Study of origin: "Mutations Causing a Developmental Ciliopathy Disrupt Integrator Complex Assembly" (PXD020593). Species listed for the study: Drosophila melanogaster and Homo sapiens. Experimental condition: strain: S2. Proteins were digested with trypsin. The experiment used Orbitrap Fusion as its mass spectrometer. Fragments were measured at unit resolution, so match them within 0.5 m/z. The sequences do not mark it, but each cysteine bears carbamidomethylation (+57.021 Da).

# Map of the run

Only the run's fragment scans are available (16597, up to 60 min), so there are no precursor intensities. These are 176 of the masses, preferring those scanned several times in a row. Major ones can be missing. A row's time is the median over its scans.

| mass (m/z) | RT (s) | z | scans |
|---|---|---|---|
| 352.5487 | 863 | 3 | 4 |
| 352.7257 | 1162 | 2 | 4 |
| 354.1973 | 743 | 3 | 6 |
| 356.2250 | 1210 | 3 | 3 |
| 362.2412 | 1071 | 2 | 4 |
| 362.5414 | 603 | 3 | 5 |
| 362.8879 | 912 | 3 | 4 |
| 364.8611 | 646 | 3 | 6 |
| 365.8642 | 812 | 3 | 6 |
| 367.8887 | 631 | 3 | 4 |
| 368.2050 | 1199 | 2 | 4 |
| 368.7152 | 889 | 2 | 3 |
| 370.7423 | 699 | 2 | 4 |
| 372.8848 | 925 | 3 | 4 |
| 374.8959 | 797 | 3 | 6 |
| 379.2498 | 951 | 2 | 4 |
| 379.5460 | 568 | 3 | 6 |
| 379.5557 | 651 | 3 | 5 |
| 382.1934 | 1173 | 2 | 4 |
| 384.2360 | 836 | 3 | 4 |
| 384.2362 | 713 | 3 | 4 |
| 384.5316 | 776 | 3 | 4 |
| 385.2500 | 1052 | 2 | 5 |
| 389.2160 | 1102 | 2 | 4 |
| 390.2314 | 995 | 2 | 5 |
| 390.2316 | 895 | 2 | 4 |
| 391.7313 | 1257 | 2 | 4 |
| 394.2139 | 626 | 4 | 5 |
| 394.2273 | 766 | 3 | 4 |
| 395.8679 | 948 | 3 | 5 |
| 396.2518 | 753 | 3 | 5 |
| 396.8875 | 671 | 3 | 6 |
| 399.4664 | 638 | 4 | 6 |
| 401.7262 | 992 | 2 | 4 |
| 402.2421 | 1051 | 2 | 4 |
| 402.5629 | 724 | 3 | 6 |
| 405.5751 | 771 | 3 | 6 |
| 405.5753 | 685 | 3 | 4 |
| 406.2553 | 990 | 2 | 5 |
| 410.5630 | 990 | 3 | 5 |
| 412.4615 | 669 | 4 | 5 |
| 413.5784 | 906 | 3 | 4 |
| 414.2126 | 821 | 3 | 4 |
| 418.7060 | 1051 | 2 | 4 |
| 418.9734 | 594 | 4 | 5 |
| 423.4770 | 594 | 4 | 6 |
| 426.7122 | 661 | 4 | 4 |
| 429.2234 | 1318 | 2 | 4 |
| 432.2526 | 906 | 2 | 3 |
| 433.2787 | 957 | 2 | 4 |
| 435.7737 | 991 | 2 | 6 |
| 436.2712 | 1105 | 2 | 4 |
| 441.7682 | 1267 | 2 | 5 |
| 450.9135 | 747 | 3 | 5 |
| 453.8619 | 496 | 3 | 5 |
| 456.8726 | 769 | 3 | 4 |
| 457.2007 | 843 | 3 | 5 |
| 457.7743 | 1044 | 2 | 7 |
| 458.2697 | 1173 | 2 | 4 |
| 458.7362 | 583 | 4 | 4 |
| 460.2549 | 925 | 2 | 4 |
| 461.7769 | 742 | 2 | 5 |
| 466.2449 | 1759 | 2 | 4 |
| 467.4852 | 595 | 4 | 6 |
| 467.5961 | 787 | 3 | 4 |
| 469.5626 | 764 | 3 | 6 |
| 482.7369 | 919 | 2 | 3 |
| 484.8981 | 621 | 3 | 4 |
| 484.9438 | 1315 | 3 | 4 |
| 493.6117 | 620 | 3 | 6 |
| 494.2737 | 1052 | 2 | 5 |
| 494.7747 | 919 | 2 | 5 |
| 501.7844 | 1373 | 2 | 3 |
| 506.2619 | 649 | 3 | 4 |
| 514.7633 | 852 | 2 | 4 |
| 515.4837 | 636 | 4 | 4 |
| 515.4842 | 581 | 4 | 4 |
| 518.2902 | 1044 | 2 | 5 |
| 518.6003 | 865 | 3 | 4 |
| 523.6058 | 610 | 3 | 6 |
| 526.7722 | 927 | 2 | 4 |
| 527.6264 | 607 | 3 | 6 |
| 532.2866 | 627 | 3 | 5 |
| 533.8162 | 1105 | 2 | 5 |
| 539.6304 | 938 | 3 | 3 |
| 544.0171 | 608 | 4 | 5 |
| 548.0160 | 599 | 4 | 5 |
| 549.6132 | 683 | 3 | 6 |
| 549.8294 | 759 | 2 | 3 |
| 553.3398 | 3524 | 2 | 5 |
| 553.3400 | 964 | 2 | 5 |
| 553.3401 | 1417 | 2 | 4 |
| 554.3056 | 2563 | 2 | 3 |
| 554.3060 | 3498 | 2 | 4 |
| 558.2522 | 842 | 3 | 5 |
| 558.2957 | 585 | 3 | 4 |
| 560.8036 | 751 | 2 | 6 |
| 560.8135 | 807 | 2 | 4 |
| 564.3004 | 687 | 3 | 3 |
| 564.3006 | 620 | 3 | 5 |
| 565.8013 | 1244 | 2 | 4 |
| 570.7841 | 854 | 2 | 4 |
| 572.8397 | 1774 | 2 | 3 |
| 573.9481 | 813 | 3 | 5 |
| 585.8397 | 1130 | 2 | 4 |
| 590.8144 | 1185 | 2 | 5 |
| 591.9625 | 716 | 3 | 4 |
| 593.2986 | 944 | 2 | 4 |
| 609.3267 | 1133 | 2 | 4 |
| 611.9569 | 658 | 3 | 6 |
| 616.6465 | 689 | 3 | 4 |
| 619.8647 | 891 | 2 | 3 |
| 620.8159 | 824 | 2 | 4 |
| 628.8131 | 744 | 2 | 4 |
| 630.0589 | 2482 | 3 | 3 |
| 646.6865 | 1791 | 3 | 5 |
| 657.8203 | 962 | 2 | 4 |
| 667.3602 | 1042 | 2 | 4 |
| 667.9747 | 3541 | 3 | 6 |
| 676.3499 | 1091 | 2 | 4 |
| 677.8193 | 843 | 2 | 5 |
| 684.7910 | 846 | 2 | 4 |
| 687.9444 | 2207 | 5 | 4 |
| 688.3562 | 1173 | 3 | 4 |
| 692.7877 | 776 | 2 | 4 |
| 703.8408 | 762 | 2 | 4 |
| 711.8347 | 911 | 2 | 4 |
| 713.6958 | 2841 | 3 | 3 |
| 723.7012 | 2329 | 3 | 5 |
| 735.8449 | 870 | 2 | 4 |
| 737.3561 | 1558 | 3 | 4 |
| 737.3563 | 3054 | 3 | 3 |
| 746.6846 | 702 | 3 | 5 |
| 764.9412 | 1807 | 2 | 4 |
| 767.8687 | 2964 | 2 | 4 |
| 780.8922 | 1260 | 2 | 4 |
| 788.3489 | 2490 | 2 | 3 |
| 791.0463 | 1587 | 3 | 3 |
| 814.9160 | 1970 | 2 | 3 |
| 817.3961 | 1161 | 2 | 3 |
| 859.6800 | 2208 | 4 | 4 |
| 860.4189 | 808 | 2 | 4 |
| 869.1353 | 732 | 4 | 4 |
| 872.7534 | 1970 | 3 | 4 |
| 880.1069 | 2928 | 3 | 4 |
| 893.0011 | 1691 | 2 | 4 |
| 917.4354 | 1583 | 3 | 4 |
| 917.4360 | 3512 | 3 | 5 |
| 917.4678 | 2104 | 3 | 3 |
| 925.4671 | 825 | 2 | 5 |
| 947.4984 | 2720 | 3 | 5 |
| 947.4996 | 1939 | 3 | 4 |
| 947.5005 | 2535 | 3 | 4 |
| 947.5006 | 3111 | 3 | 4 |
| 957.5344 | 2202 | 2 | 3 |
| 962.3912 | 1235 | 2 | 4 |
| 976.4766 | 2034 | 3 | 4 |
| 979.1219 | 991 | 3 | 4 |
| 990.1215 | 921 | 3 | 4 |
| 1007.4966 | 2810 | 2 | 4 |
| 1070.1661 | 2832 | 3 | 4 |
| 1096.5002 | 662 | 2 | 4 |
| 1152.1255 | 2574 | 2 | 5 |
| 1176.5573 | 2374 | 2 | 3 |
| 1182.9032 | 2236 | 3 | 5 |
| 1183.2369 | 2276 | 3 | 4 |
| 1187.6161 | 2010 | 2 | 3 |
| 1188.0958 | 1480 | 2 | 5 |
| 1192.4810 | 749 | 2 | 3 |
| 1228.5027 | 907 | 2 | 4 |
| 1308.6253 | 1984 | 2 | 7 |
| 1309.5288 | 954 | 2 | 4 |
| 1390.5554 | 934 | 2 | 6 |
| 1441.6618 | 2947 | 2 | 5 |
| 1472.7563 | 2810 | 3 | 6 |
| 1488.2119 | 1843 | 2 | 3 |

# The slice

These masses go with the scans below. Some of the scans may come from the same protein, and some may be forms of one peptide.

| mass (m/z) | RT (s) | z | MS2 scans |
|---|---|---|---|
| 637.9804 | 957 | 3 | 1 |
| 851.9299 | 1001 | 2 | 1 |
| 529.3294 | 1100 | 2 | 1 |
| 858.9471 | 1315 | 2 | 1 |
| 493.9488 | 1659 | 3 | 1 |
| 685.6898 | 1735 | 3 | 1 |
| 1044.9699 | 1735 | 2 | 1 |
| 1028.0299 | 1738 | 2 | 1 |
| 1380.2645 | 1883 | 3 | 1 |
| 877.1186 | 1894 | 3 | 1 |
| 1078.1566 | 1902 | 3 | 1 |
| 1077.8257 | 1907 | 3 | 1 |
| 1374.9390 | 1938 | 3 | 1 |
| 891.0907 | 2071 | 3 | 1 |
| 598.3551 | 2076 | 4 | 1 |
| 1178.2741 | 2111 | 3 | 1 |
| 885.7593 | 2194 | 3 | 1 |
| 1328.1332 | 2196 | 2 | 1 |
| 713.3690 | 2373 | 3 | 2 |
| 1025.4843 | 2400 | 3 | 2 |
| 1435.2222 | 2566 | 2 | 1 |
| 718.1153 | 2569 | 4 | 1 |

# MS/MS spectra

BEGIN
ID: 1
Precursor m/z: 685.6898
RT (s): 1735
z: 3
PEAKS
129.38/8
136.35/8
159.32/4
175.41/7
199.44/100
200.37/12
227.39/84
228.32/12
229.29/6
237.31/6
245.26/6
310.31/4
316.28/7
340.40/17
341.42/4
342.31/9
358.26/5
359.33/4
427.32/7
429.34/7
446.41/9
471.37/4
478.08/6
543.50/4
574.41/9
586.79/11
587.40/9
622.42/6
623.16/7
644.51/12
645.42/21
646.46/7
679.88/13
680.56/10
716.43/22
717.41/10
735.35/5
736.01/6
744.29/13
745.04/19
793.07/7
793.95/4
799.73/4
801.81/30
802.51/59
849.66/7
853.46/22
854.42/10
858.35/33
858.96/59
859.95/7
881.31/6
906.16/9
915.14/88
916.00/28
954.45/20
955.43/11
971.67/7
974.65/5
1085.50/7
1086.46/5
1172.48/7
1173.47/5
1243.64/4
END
Potential peptides:
1. IIILDEADSMTHAAQSALR | 99%
Protein: Replication factor C subunit 2 (Rfc37, Q9VX15)
Fragment assignments:
199.44 a2
915.14 y17^2
227.39 b2 or b4^2
858.35 y16^2
801.81 y15^2
716.43 y7
853.46 y8
645.42 y6
954.45 y9
340.40 b3
744.29 y14^2
644.51 y12^2
955.43 y9 13C
586.79 y11^2
854.42 y8 13C
717.41 y7 13C
906.16 y17-H2O^2
342.31 y3-NH3
446.41 y4
574.41 y5
793.07 y15-H2O^2
971.67 y18^2
1172.48 y11
646.46 y6 13C
1085.50 y10
429.34 y4-NH3
427.32 y8^2
478.08 y9^2
1173.47 y11 13C
1086.46 y10 13C
543.50 y10^2

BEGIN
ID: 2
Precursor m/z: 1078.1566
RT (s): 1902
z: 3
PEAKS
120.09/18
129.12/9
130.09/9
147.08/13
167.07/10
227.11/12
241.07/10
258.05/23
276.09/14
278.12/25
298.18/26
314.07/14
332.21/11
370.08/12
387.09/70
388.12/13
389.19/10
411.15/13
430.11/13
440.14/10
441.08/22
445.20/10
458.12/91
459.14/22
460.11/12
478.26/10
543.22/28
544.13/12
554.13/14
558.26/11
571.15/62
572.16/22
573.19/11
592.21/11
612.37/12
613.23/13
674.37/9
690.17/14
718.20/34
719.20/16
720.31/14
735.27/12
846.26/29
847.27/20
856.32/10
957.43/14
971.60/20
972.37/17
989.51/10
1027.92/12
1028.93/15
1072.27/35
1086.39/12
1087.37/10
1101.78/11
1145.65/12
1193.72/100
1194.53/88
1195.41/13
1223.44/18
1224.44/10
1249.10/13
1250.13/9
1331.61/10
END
Potential peptides:
1. CPEALFQPSFLGMEACGIHETTYNSIMK at M+1 | 75%
2. CPEALFQ(deam)PSFLGMEACGIHETTYNSIMK | 15%
Protein: Actin-5C (Act5C, P10987)
Fragment assignments for the leading candidate:
1193.72 y21^2
458.12 b4
387.09 b3
571.15 b5
718.20 b6
846.26 b7
543.22 a5
278.12 y2
258.05 b2
572.16 b5 13C
459.14 b4 13C
971.60 y17^2
847.27 b7 13C
1223.44 y10
120.09 imm(F)
719.20 b6 13C
957.43 y8
388.12 b3 13C
147.08 y1
430.11 a4
1027.92 y18^2
612.37 y10^2
1086.39 y9
592.21 y5
440.14 b4-H2O
478.26 y4
856.32 y7
1224.44 y10 13C
1087.37 y9 13C

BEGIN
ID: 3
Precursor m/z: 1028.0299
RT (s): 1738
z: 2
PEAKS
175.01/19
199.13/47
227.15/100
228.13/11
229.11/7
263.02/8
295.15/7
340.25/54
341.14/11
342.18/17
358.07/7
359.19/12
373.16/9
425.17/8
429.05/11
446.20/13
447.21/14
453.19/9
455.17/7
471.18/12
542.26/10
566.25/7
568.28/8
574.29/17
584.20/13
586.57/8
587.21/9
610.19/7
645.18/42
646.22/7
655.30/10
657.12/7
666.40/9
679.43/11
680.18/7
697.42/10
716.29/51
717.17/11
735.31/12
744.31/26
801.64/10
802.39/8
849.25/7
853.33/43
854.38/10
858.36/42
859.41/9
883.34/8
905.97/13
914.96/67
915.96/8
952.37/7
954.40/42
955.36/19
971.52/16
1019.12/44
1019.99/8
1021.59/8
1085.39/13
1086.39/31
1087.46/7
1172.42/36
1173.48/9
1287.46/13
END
Same neutral mass as scan 1, in a different charge state and at about the same time. Recurring here: scan 1's y9, y10, y11, y11^2, y14^2, y16^2, y17^2 and y18^2.
Potential peptides:
1. IIILDEADSMTHAAQSALR | 99%
Protein: Replication factor C subunit 2 (Rfc37, Q9VX15)
Fragment assignments:
227.15 b2
914.96 y17^2
340.25 b3
716.29 y7
199.13 a2
1019.12 parent-H2O^2
853.33 y8
645.18 y6
954.40 y9
858.36 y16^2
1172.42 y11
744.31 y14^2
175.01 y1
955.36 y9 13C
342.18 y3-NH3
574.29 y5
971.52 y18^2
1085.39 y10
446.20 y4
1287.46 y12
905.97 y17-H2O^2
359.19 y3
735.31 y14-H2O^2
429.05 y4-NH3
717.17 y7 13C
697.42 b6
854.38 y8 13C
1173.48 y11 13C
453.19 b4
587.21 y11^2
568.28 b5
883.34 b8
425.17 a4
646.22 y6 13C
952.37 b9-H2O

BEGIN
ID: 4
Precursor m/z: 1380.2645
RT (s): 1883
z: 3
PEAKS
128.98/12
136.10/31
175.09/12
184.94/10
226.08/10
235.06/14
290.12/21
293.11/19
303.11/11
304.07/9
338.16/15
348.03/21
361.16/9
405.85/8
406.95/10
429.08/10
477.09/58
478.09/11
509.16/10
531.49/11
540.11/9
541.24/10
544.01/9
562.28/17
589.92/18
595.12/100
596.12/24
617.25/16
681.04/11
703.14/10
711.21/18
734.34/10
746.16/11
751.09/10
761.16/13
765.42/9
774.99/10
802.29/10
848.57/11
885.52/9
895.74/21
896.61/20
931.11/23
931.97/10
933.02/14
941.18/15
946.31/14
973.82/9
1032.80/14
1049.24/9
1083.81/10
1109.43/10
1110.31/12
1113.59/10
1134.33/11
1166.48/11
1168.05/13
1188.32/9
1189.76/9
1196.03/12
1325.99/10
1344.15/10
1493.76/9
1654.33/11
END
Potential peptides:
1. LAYEIIDQYFTDEGEQTNM(ox)APTSDGAQYNFDPHADR | 90%
Protein: Importin subunit alpha (Kap-alpha3, Q9V455)
Fragment assignments:
595.12 y5
477.09 b4
136.10 imm(Y)
596.12 y5 13C
895.74 y16^2
348.03 b3
290.12 y2
946.31 b8
175.09 y1
478.09 b4 13C
1134.33 y9
184.94 b2
429.08 y7^2
703.14 b6
1109.43 b9
361.16 y3

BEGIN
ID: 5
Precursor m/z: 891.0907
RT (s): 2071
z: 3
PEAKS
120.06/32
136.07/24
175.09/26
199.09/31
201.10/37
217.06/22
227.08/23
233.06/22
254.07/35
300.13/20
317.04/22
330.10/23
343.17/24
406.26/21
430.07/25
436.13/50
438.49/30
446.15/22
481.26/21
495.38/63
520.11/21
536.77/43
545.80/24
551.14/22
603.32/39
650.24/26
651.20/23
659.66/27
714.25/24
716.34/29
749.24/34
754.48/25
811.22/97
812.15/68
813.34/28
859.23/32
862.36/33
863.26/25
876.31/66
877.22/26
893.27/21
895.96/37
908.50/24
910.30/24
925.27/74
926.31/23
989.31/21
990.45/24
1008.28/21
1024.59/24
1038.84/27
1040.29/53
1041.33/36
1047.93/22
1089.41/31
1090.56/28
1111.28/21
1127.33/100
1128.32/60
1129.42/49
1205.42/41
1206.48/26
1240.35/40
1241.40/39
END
Potential peptides:
1. VTATM(ox)LDAGITDLIISDNPYDCTR | 99%
Protein: Ribosomal RNA-processing protein 42 (Rrp42, Q29QQ9)
Fragment assignments:
1127.33 y9
811.22 y6
925.27 y7
876.31 b9
1128.32 y9 13C
1040.29 y8
436.13 y3
1205.42 b12
1240.35 y10
1241.40 y10 13C
603.32 b12^2
201.10 b2
1041.33 y8 13C
254.07 b3-H2O
716.34 b14^2
659.66 b13^2
877.22 b9 13C
175.09 y1
1206.48 b12 13C
545.80 b11^2
714.25 y5
136.07 imm(Y)
926.31 y7 13C
551.14 y4
317.04 b6^2
520.11 b5
406.26 y6^2
989.31 b10

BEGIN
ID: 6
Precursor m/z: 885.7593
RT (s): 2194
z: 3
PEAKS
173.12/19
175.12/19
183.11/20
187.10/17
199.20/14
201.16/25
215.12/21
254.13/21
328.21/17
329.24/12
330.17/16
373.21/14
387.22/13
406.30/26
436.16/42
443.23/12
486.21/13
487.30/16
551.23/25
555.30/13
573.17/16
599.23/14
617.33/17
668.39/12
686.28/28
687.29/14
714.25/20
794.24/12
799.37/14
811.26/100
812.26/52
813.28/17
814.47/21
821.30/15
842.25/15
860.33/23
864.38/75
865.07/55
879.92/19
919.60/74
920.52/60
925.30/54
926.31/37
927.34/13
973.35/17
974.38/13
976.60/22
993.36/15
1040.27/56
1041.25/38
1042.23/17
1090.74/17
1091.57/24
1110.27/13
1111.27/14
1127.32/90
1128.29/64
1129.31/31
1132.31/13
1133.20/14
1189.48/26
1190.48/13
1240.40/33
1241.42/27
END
Compared with scan 5, the neutral mass is about 15.99 Da lighter. Shared peaks include scan 5's y4, y5, y6, y6^2, y7, y8, y9 and y10. Shifted by that mass: scan 5's b9 to 860.33, b10 to 973.35, b12 to 1189.48.
Potential peptides:
1. VTATMLDAGITDLIISDNPYDCTR | 99%
Protein: Ribosomal RNA-processing protein 42 (Rrp42, Q29QQ9)
Fragment assignments:
811.26 y6
1127.32 y9
1128.29 y9 13C
1040.27 y8
925.30 y7
812.26 y6 13C
436.16 y3
1041.25 y8 13C
926.31 y7 13C
1240.40 y10
1241.42 y10 13C
1189.48 b12
406.30 y6^2
201.16 b2
551.23 y4
860.33 b9
254.13 b3-H2O
714.25 y5
183.11 b2-H2O
175.12 y1
173.12 a2
879.92 parent-H2O^3
617.33 b6
973.35 b10
842.25 b9-H2O or y14^2
799.37 b16-H2O^2
599.23 b6-H2O
373.21 b4
1110.27 y9-NH3 or b21^2
486.21 b5-H2O
974.38 b10 13C
794.24 y6-NH3

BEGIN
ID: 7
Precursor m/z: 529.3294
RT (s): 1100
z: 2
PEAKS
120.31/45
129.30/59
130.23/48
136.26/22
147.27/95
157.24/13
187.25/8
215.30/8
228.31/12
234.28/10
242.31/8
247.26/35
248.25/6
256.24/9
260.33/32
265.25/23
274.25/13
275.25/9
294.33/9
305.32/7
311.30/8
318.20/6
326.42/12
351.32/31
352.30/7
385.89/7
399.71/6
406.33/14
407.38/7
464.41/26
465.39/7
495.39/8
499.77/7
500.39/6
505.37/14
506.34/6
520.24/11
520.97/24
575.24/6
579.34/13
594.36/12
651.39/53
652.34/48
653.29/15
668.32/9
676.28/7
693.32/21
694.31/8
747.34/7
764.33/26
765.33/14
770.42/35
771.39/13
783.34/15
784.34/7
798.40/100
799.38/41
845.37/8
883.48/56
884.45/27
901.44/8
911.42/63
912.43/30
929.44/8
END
Potential peptides:
1. RPQIVGFLK | 99%
Protein: Ribosomal RNA-processing protein 42 (Rrp42, Q29QQ9)
Fragment assignments:
798.40 b7
147.27 y1
911.42 b8
129.30 a1 or y1-H2O
651.39 b6
120.31 imm(F)
799.38 b7 13C
260.33 y2
912.43 b8 13C
464.41 y4
326.42 b6^2
594.36 b5
520.24 parent-H2O^2
495.39 b4
242.31 y2-H2O
901.44 y8
465.39 y4 13C

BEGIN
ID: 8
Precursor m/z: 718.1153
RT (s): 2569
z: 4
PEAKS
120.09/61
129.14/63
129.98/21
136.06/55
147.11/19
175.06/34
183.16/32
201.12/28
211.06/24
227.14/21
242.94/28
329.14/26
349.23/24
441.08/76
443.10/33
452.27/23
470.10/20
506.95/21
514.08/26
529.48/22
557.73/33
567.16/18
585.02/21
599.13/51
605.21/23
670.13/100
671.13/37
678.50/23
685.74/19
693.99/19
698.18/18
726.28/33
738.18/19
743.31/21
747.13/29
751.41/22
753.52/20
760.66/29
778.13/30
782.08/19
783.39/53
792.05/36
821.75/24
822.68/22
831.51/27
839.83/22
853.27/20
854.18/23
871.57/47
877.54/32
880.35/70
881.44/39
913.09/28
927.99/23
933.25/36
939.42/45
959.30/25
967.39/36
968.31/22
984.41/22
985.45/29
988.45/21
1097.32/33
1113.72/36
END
Potential peptides:
1. GGSDLAQELILSLQNAYESPLAFNYR | 90%
Protein: Ribosomal RNA-processing protein 42 (Rrp42, Q29QQ9)
Fragment assignments:
670.13 y5
880.35 y7
120.09 imm(F)
136.06 imm(Y)
783.39 y6
599.13 y4
881.44 y7 13C
671.13 y5 13C
967.39 y8
175.06 y1
1097.32 b11
452.27 y3
984.41 b10
968.31 y8 13C
853.27 b9-H2O

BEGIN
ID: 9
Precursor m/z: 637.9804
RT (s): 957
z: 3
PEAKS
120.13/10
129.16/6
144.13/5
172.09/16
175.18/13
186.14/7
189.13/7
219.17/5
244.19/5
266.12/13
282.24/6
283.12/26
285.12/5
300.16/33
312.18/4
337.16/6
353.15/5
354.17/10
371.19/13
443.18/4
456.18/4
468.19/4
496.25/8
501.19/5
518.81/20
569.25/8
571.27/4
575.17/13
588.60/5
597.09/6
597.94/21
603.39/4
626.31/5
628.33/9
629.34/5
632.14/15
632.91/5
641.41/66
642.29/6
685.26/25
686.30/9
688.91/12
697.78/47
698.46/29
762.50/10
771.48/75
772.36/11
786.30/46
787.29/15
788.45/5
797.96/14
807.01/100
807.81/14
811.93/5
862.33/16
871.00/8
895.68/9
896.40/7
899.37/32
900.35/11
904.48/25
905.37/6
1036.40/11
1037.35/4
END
Potential peptides:
1. NGQAFLSGTHLTGGGAMHR | 99%
Protein: Ribosomal RNA-processing protein 42 (Rrp42, Q29QQ9)
Fragment assignments:
807.01 y16^2
771.48 y15^2
641.41 y13^2
697.78 y14^2
786.30 y8
300.16 b3
899.37 y9 or y18^2
283.12 b3-NH3
685.26 y7
597.94 y12^2
518.81 y10^2
172.09 b2
632.14 parent-H2O^3
787.29 y8 13C
797.96 y16-H2O^2
175.18 y1
371.19 b4
688.91 y14-H2O^2
1036.40 y10
762.50 y15-H2O^2
354.17 b4-NH3
120.13 imm(F)
628.33 y6
686.30 y7 13C
496.25 y4-H2O
569.25 y11^2
871.00 y17^2
501.19 b5-NH3
144.13 a2
353.15 b4-H2O
1037.35 y10 13C
443.18 y3
312.18 y2
571.27 y5

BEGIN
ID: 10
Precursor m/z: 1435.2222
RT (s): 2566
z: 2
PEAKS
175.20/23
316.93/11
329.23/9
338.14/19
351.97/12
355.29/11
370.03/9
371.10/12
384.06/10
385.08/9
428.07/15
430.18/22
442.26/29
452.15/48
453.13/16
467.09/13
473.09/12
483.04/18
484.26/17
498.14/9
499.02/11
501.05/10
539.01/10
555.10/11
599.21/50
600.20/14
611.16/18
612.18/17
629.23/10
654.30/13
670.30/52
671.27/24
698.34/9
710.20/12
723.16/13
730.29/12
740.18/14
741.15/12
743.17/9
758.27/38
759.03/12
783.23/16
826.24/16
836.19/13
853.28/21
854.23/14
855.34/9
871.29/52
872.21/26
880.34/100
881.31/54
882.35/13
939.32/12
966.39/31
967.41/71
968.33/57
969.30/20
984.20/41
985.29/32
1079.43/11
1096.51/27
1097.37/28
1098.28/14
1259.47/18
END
Same neutral mass as scan 8, at another charge and at about the same time. Recurring here: scan 8's b11, y1, y3, y4, y5, y6, y7 and y8.
Potential peptides:
1. GGSDLAQELILSLQNAYESPLAFNYR | 99%
Protein: Ribosomal RNA-processing protein 42 (Rrp42, Q29QQ9)
Fragment assignments:
880.34 y7
967.41 y8
881.31 y7 13C
670.30 y5
871.29 b9
599.21 y4
452.15 y3
758.27 b8
966.39 b10-H2O
1097.37 b11
1096.51 y9
872.21 b9 13C
671.27 y5 13C
175.20 y1
430.18 b5
853.28 b9-H2O
338.14 y2
1259.47 y10
611.16 b7-H2O
783.23 y6
453.13 y3 13C
1098.28 b11 13C
600.20 y4 13C
740.18 b8-H2O
730.29 a8
473.09 a6
316.93 b4
1079.43 y9-NH3 or b11-H2O
501.05 b6
629.23 b7

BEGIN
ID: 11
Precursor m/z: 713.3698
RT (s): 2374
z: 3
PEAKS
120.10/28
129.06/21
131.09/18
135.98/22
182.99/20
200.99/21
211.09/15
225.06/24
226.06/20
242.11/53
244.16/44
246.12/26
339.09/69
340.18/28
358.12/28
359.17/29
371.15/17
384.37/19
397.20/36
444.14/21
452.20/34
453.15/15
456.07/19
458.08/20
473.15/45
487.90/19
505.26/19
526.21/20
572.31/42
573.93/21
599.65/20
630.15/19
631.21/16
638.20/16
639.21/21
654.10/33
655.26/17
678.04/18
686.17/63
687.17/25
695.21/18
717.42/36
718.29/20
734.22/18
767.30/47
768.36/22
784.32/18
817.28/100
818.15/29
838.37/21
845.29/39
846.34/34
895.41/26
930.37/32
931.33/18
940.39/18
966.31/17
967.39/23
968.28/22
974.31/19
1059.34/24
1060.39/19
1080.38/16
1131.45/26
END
Potential peptides:
1. IQPLWEQLAEIMNVDNPK | 99%
Protein: Thioredoxin domain-containing protein 5 homolog (prtp, Q9VYV3)
Fragment assignments:
817.28 y7
339.09 b3
686.17 y6 or y12^2
242.11 b2
767.30 b6
473.15 y4
244.16 y2
572.31 y5
452.20 b4
930.37 y8
818.15 y7 13C
358.12 y3
895.41 b7
225.06 b2-NH3
1059.34 y9
768.36 b6 13C
129.06 y1-H2O
1060.39 y9 13C
784.32 b13^2
931.33 y8 13C
638.20 b5

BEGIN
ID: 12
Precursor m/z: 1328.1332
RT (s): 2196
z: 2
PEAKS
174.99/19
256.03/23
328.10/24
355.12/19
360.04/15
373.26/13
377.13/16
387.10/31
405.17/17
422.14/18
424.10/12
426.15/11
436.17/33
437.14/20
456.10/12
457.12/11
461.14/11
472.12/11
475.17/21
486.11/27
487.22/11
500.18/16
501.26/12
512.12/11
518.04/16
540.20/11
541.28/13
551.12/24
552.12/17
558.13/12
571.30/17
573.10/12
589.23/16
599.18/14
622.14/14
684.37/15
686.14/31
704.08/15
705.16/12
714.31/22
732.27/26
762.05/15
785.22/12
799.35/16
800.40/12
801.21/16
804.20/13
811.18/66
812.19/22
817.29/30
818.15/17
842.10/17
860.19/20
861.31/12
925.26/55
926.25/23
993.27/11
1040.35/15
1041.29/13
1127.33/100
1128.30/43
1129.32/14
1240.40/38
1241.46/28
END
The same neutral mass as scan 6, at another charge and at about the same time. Recurring here: that scan's y1, y3, y4, y6, y7, y8, y9 and y10.
Potential peptides:
1. VTATMLDAGITDLIISDNPYDCTR | 99%
Protein: Ribosomal RNA-processing protein 42 (Rrp42, Q29QQ9)
Fragment assignments:
1127.33 y9
811.18 y6
925.26 y7
1128.30 y9 13C
1240.40 y10
436.17 y3
1241.46 y10 13C
486.11 b5-H2O
732.27 b7
551.12 y4
926.25 y7 13C
812.19 y6 13C
714.31 b7-H2O or y5
860.19 b9
355.12 b4-H2O
174.99 y1
589.23 a6
1040.35 y8
599.18 b6-H2O
861.31 b9 13C
785.22 b8-H2O
487.22 b5-H2O 13C

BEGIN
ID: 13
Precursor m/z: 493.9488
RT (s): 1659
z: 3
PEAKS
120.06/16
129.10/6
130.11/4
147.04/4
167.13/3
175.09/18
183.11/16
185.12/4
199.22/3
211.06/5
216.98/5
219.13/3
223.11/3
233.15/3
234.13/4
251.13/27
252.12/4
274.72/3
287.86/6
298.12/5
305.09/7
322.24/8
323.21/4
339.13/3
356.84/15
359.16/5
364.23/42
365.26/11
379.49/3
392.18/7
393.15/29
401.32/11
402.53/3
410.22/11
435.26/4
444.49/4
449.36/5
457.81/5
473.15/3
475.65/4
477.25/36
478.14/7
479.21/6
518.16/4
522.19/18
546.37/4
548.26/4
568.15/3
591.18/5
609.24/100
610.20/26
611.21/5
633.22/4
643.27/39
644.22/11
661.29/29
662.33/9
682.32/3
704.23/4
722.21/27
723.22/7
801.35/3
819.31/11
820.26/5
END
Potential peptides:
1. LHLLPSPLSEAFR | 99%
Protein: Integrator complex subunit 9 (IntS9, Q95TS5)
Fragment assignments:
609.24 y5
364.23 b3
643.27 b6-H2O
477.25 b4
661.29 b6
393.15 y3
722.21 y6
251.13 b2
610.20 y5 13C
522.19 y4
175.09 y1
120.06 imm(F)
183.11 b3^2
819.31 y7
365.26 b3 13C
401.32 y7-H2O^2
644.22 b6-H2O 13C
410.22 y7^2
662.33 b6 13C
723.22 y6 13C
478.14 b4 13C
820.26 y7 13C
223.11 a2

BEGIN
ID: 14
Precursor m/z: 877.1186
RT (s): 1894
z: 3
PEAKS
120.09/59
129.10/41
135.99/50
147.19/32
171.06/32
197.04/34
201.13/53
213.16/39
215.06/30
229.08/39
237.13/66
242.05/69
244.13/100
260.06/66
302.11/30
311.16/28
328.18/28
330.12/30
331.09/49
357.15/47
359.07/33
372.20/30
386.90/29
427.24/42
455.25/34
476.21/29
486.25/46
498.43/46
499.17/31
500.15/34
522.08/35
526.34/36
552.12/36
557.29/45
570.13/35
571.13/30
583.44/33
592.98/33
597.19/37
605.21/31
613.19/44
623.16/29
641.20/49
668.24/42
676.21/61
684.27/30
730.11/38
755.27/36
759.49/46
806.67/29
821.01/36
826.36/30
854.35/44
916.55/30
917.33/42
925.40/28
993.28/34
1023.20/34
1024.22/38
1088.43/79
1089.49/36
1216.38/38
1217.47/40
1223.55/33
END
Potential peptides:
1. STAVASAAVAAAAAAAASGAGNIQAEDLTK | 90%
Protein: Mediator of RNA polymerase II transcription subunit 13 (skd, Q7KTX8)
Fragment assignments:
1088.43 y10
260.06 b3
676.21 y6
917.33 y8
1216.38 y12
1089.49 y10 13C
359.07 b4
592.98 b15^2
147.19 y1
605.21 y5
476.21 y4

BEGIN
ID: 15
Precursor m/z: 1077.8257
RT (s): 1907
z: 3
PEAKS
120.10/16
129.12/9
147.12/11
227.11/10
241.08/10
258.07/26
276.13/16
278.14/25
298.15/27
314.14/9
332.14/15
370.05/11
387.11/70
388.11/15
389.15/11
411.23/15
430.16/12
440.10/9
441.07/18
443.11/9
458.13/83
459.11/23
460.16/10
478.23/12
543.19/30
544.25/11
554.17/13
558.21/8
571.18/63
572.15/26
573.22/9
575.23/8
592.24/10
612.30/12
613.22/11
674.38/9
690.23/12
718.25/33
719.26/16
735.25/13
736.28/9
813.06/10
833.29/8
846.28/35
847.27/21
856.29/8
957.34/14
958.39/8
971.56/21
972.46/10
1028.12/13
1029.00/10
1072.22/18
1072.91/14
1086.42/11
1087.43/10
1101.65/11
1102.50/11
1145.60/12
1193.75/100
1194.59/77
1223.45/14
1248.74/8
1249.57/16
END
Potential peptides:
1. CPEALFQPSFLGMEACGIHETTYNSIMK | 99%
Protein: Actin-5C (Act5C, P10987)
Fragment assignments:
1193.75 y21^2
458.13 b4
387.11 b3
571.18 b5
846.28 b7
718.25 b6
543.19 a5
572.15 b5 13C
258.07 b2
278.14 y2
459.11 b4 13C
847.27 b7 13C
971.56 y17^2
719.26 b6 13C
120.10 imm(F)
388.11 b3 13C
957.34 y8
1223.45 y10
1028.12 y18^2
430.16 a4
690.23 a6
612.30 y10^2
478.23 y4
1101.65 y19^2
1086.42 y9
147.12 y1
1087.43 y9 13C
592.24 y5
813.06 y14^2
440.10 b4-H2O
575.23 y5-NH3
958.39 y8 13C
856.29 y7

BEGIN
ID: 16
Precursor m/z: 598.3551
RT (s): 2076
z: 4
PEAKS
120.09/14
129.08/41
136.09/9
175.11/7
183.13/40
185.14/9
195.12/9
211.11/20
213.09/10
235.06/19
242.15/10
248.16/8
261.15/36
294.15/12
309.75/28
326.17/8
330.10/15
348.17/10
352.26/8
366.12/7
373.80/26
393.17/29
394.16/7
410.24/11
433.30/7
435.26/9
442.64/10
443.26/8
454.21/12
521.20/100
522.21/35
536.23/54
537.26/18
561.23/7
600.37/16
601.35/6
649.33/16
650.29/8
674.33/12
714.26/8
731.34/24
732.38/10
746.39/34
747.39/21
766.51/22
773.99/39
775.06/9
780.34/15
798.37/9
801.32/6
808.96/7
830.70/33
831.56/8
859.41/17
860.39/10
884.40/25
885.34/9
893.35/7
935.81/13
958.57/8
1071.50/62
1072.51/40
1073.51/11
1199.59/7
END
Potential peptides:
1. HGVVQPLLSFIKPDIPITFLR | 99%
Protein: Importin subunit alpha (Kap-alpha3, Q9V455)
Fragment assignments:
521.20 b5
1071.50 y9
536.23 y4
1072.51 y9 13C
773.99 y13^2
261.15 b5^2
522.21 b5 13C
746.39 y6
830.70 y14^2
393.17 b4
309.75 b6^2
373.80 y6^2
731.34 b7
766.51 b14^2
747.39 y6 13C
537.26 y4 13C
859.41 y7
649.33 y5
600.37 y10^2
120.09 imm(F)
935.81 y16^2
294.15 b3
732.38 b7 13C
860.39 y7 13C
195.12 b2
435.26 y3
650.29 y5 13C
714.26 b7-NH3
1199.59 y10
366.12 b7^2
175.11 y1
394.16 b4 13C

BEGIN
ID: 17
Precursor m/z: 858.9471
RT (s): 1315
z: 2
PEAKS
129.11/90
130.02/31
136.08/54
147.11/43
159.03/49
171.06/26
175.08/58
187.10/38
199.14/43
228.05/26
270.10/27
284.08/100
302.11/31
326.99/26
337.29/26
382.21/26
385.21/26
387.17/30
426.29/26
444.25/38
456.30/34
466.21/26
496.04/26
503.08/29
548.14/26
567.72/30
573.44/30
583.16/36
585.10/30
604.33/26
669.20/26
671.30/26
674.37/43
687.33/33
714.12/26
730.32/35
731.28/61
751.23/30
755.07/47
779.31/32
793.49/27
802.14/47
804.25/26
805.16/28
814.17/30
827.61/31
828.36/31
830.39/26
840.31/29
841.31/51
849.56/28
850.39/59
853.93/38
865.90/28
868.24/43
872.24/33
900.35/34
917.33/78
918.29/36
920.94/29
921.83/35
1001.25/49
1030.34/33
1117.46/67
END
Potential peptides:
1. STILGQSLDAGTGGAGGVR | 99%
Protein: Oxidation resistance protein 1 (mtd, A0A0B4K620)
Fragment assignments:
284.08 b3-H2O
917.33 y11
1117.46 y13
731.28 y9
175.08 y1
802.14 y10
674.37 y8
444.25 a5
918.29 y11 13C
687.33 b7
1030.34 y12
302.11 b3
387.17 a4
171.06 b2-H2O
669.20 b7-H2O

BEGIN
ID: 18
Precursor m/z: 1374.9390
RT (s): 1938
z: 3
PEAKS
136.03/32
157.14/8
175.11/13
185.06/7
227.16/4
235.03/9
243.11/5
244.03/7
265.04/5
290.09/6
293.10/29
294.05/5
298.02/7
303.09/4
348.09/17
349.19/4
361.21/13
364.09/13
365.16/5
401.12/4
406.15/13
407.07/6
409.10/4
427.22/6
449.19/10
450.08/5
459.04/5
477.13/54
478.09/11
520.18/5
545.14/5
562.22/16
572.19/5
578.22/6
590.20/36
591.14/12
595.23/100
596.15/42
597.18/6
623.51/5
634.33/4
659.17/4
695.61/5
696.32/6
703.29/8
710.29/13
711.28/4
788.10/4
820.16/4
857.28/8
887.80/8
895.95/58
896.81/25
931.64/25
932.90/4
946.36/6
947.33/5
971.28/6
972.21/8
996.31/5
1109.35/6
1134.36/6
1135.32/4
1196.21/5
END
Relative to scan 4, this peptide measures about 15.98 Da lighter. The peaks in common include that scan's b8, b9, y1, y2, y3, y5, y9 and y16^2.
Potential peptides:
1. LAYEIIDQYFTDEGEQTNMAPTSDGAQYNFDPHADR | 99%
Protein: Importin subunit alpha (Kap-alpha3, Q9V455)
Fragment assignments:
595.23 y5
895.95 y16^2
477.13 b4
596.15 y5 13C
590.20 b5
136.03 imm(Y)
931.64 y17^2
348.09 b3
562.22 a5
175.11 y1
710.29 y6
361.21 y3
591.14 b5 13C
478.09 b4 13C
449.19 a4
703.29 b6
857.28 y7
298.02 y5^2
185.06 b2
578.22 y5-NH3
971.28 y8
946.36 b8
1109.35 b9
1134.36 y9
290.09 y2
459.04 b4-H2O
572.19 b5-H2O
711.28 y6 13C
1135.32 y9 13C

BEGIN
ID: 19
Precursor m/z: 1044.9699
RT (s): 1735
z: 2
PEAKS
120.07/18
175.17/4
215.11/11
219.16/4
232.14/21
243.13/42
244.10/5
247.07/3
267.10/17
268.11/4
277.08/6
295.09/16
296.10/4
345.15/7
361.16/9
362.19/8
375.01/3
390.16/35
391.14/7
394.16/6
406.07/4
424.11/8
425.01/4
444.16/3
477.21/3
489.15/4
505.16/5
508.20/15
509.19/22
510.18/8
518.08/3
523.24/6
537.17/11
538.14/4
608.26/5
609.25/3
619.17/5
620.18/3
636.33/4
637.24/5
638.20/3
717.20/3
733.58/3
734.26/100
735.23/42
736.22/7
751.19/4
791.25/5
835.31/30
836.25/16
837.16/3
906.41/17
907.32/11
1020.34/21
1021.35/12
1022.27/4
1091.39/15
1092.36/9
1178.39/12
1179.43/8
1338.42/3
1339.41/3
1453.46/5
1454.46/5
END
Potential peptides:
1. LEFFVDCSANATPEFEGR | 99%
Protein: Ribosomal RNA-processing protein 42 (Rrp42, Q29QQ9)
Fragment assignments:
734.26 y6
735.23 y6 13C
243.13 b2
390.16 b3
835.31 y7
509.19 a4
1020.34 y9
232.14 y2
120.07 imm(F)
906.41 y8
836.25 y7 13C
1091.39 y10
508.20 y4
1021.35 y9 13C
1178.39 y11
907.32 y8 13C
215.11 a2
537.17 b4
361.16 y3
1092.36 y10 13C
1179.43 y11 13C
391.14 b3 13C
1453.46 y13
1454.46 y13 13C
608.26 a5
637.24 y5
619.17 y5-H2O
538.14 b4 13C
636.33 b5
751.19 b6
175.17 y1
717.20 y6-NH3

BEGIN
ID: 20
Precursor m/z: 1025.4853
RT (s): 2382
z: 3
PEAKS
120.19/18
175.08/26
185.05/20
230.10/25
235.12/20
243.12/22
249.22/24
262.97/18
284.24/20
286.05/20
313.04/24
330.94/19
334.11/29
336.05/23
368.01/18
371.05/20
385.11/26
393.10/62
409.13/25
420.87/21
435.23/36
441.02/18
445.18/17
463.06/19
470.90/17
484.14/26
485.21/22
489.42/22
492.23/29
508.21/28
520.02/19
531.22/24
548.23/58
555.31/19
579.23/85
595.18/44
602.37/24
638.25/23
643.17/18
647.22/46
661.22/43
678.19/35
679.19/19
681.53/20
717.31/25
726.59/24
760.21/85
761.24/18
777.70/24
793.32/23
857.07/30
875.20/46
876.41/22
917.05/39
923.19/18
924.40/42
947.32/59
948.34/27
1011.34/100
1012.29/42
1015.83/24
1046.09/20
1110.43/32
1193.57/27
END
Potential peptides:
1. IGDYVLVDPSAEEEVCSTVSM(ox)VVSVSMR | 95%
Protein: Ribosomal RNA-processing protein 42 (Rrp42, Q29QQ9)
Fragment assignments:
1011.34 y9
579.23 y5
760.21 b7
393.10 y3
548.23 b5
875.20 b8
661.22 b6
924.40 y8
1012.29 y9 13C
678.19 y6
1110.43 y10
492.23 y4
1193.57 y11-H2O
175.08 y1
286.05 b3
679.19 y6 13C
643.17 b6-H2O
761.24 b7 13C

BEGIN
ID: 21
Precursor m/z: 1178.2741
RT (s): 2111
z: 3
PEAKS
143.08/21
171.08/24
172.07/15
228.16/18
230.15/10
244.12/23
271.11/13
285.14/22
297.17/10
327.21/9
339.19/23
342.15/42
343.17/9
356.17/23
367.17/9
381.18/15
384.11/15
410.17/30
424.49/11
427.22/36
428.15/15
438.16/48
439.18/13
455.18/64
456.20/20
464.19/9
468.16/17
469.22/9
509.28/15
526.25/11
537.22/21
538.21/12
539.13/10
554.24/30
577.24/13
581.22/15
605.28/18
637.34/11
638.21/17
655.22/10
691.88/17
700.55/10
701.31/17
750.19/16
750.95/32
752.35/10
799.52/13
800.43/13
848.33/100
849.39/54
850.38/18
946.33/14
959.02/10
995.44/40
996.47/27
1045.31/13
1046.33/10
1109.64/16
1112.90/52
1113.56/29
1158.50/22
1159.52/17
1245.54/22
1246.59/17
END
Potential peptides:
1. AVGNIVTGSDEQTQVVLNYDALSYFPGLLSHPK | 99%
Protein: Importin subunit alpha (Kap-alpha3, Q9V455)
Fragment assignments:
848.33 y8
455.18 b5
849.39 y8 13C
438.16 b5-NH3
342.15 b4
995.44 y9
427.22 a5
554.24 b6
996.47 y9 13C
171.08 b2
244.12 y2
1158.50 y10
1245.54 y11
537.22 b6-NH3
143.08 a2
456.20 b5 13C
228.16 b3 or b5^2
468.16 y4
1246.59 y11 13C
1159.52 y10 13C
581.22 y5
381.18 y3
439.18 b5-NH3 13C
526.25 a6
959.02 y17-H2O^2
655.22 b7

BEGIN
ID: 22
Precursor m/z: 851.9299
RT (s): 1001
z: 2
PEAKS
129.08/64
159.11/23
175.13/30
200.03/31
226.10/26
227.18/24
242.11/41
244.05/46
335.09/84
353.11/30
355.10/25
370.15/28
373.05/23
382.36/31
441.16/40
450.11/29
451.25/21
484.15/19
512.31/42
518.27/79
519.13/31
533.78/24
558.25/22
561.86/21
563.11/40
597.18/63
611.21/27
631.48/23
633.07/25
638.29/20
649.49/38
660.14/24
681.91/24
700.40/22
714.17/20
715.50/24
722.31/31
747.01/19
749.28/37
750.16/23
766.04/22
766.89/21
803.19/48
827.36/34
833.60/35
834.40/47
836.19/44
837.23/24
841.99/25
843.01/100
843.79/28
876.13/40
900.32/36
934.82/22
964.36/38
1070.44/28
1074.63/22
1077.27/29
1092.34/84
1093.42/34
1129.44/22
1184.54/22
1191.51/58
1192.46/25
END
Potential peptides:
1. LQQAAVQQSSVIDCR | 99%
Protein: E3 ubiquitin-protein ligase listerin (Ltn1, Q9VW09)
Fragment assignments:
843.01 parent-H2O^2
1092.34 y9
335.09 y2
1191.51 y10
836.19 y7
512.31 b5
242.11 b2
563.11 y4
441.16 b4
964.36 y8
749.28 y6
1093.42 y9 13C
353.11 b3-NH3
175.13 y1
450.11 y3
370.15 b3
611.21 b6
1192.46 y10 13C
837.23 y7 13C
750.16 y6 13C
484.15 a5

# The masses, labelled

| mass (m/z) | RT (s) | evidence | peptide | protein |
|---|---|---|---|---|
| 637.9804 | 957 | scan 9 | NGQAFLSGTHLTGGGAMHR | Rrp42 |
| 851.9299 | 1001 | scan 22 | LQQAAVQQSSVIDCR | Ltn1 |
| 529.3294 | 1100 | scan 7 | RPQIVGFLK | Rrp42 |
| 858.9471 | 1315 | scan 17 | STILGQSLDAGTGGAGGVR | mtd |
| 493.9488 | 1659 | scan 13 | LHLLPSPLSEAFR | IntS9 |
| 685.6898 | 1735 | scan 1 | IIILDEADSMTHAAQSALR | Rfc37 |
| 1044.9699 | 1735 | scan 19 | LEFFVDCSANATPEFEGR | Rrp42 |
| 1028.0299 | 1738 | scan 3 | IIILDEADSMTHAAQSALR | Rfc37 |
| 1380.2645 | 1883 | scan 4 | LAYEIIDQYFTDEGEQTNM(ox)APTSDGAQYNFDPHADR | Kap-alpha3 |
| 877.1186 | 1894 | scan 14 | STAVASAAVAAAAAAAASGAGNIQAEDLTK | skd |
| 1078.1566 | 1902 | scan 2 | CPEALFQPSFLGMEACGIHETTYNSIMK at M+1 (uncertain) | Act5C |
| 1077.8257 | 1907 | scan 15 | CPEALFQPSFLGMEACGIHETTYNSIMK | Act5C |
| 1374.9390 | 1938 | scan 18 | LAYEIIDQYFTDEGEQTNMAPTSDGAQYNFDPHADR | Kap-alpha3 |
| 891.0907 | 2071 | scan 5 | VTATM(ox)LDAGITDLIISDNPYDCTR | Rrp42 |
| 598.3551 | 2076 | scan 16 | HGVVQPLLSFIKPDIPITFLR | Kap-alpha3 |
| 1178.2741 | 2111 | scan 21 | AVGNIVTGSDEQTQVVLNYDALSYFPGLLSHPK | Kap-alpha3 |
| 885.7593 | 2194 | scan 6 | VTATMLDAGITDLIISDNPYDCTR | Rrp42 |
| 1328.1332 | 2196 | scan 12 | VTATMLDAGITDLIISDNPYDCTR | Rrp42 |
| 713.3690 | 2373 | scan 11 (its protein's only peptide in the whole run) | IQPLWEQLAEIMNVDNPK | prtp (rests on one peptide) |
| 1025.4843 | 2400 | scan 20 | IGDYVLVDPSAEEEVCSTVSM(ox)VVSVSMR | Rrp42 |
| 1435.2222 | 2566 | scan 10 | GGSDLAQELILSLQNAYESPLAFNYR | Rrp42 |
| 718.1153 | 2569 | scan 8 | GGSDLAQELILSLQNAYESPLAFNYR | Rrp42 |

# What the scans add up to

- Scans 4, 16, 18 and 21: 3 peptides of Importin subunit alpha (Kap-alpha3, Q9V455). These scans cover residues 193-213, 302-334 and 471-506 of its 514 residues.
- Scans 5, 6, 7, 8, 9, 10, 12, 19 and 20: 6 peptides of Ribosomal RNA-processing protein 42 (Rrp42, Q29QQ9). These scans cover residues 79-122, 168-191, 206-252 and 288-296 of its 296 residues.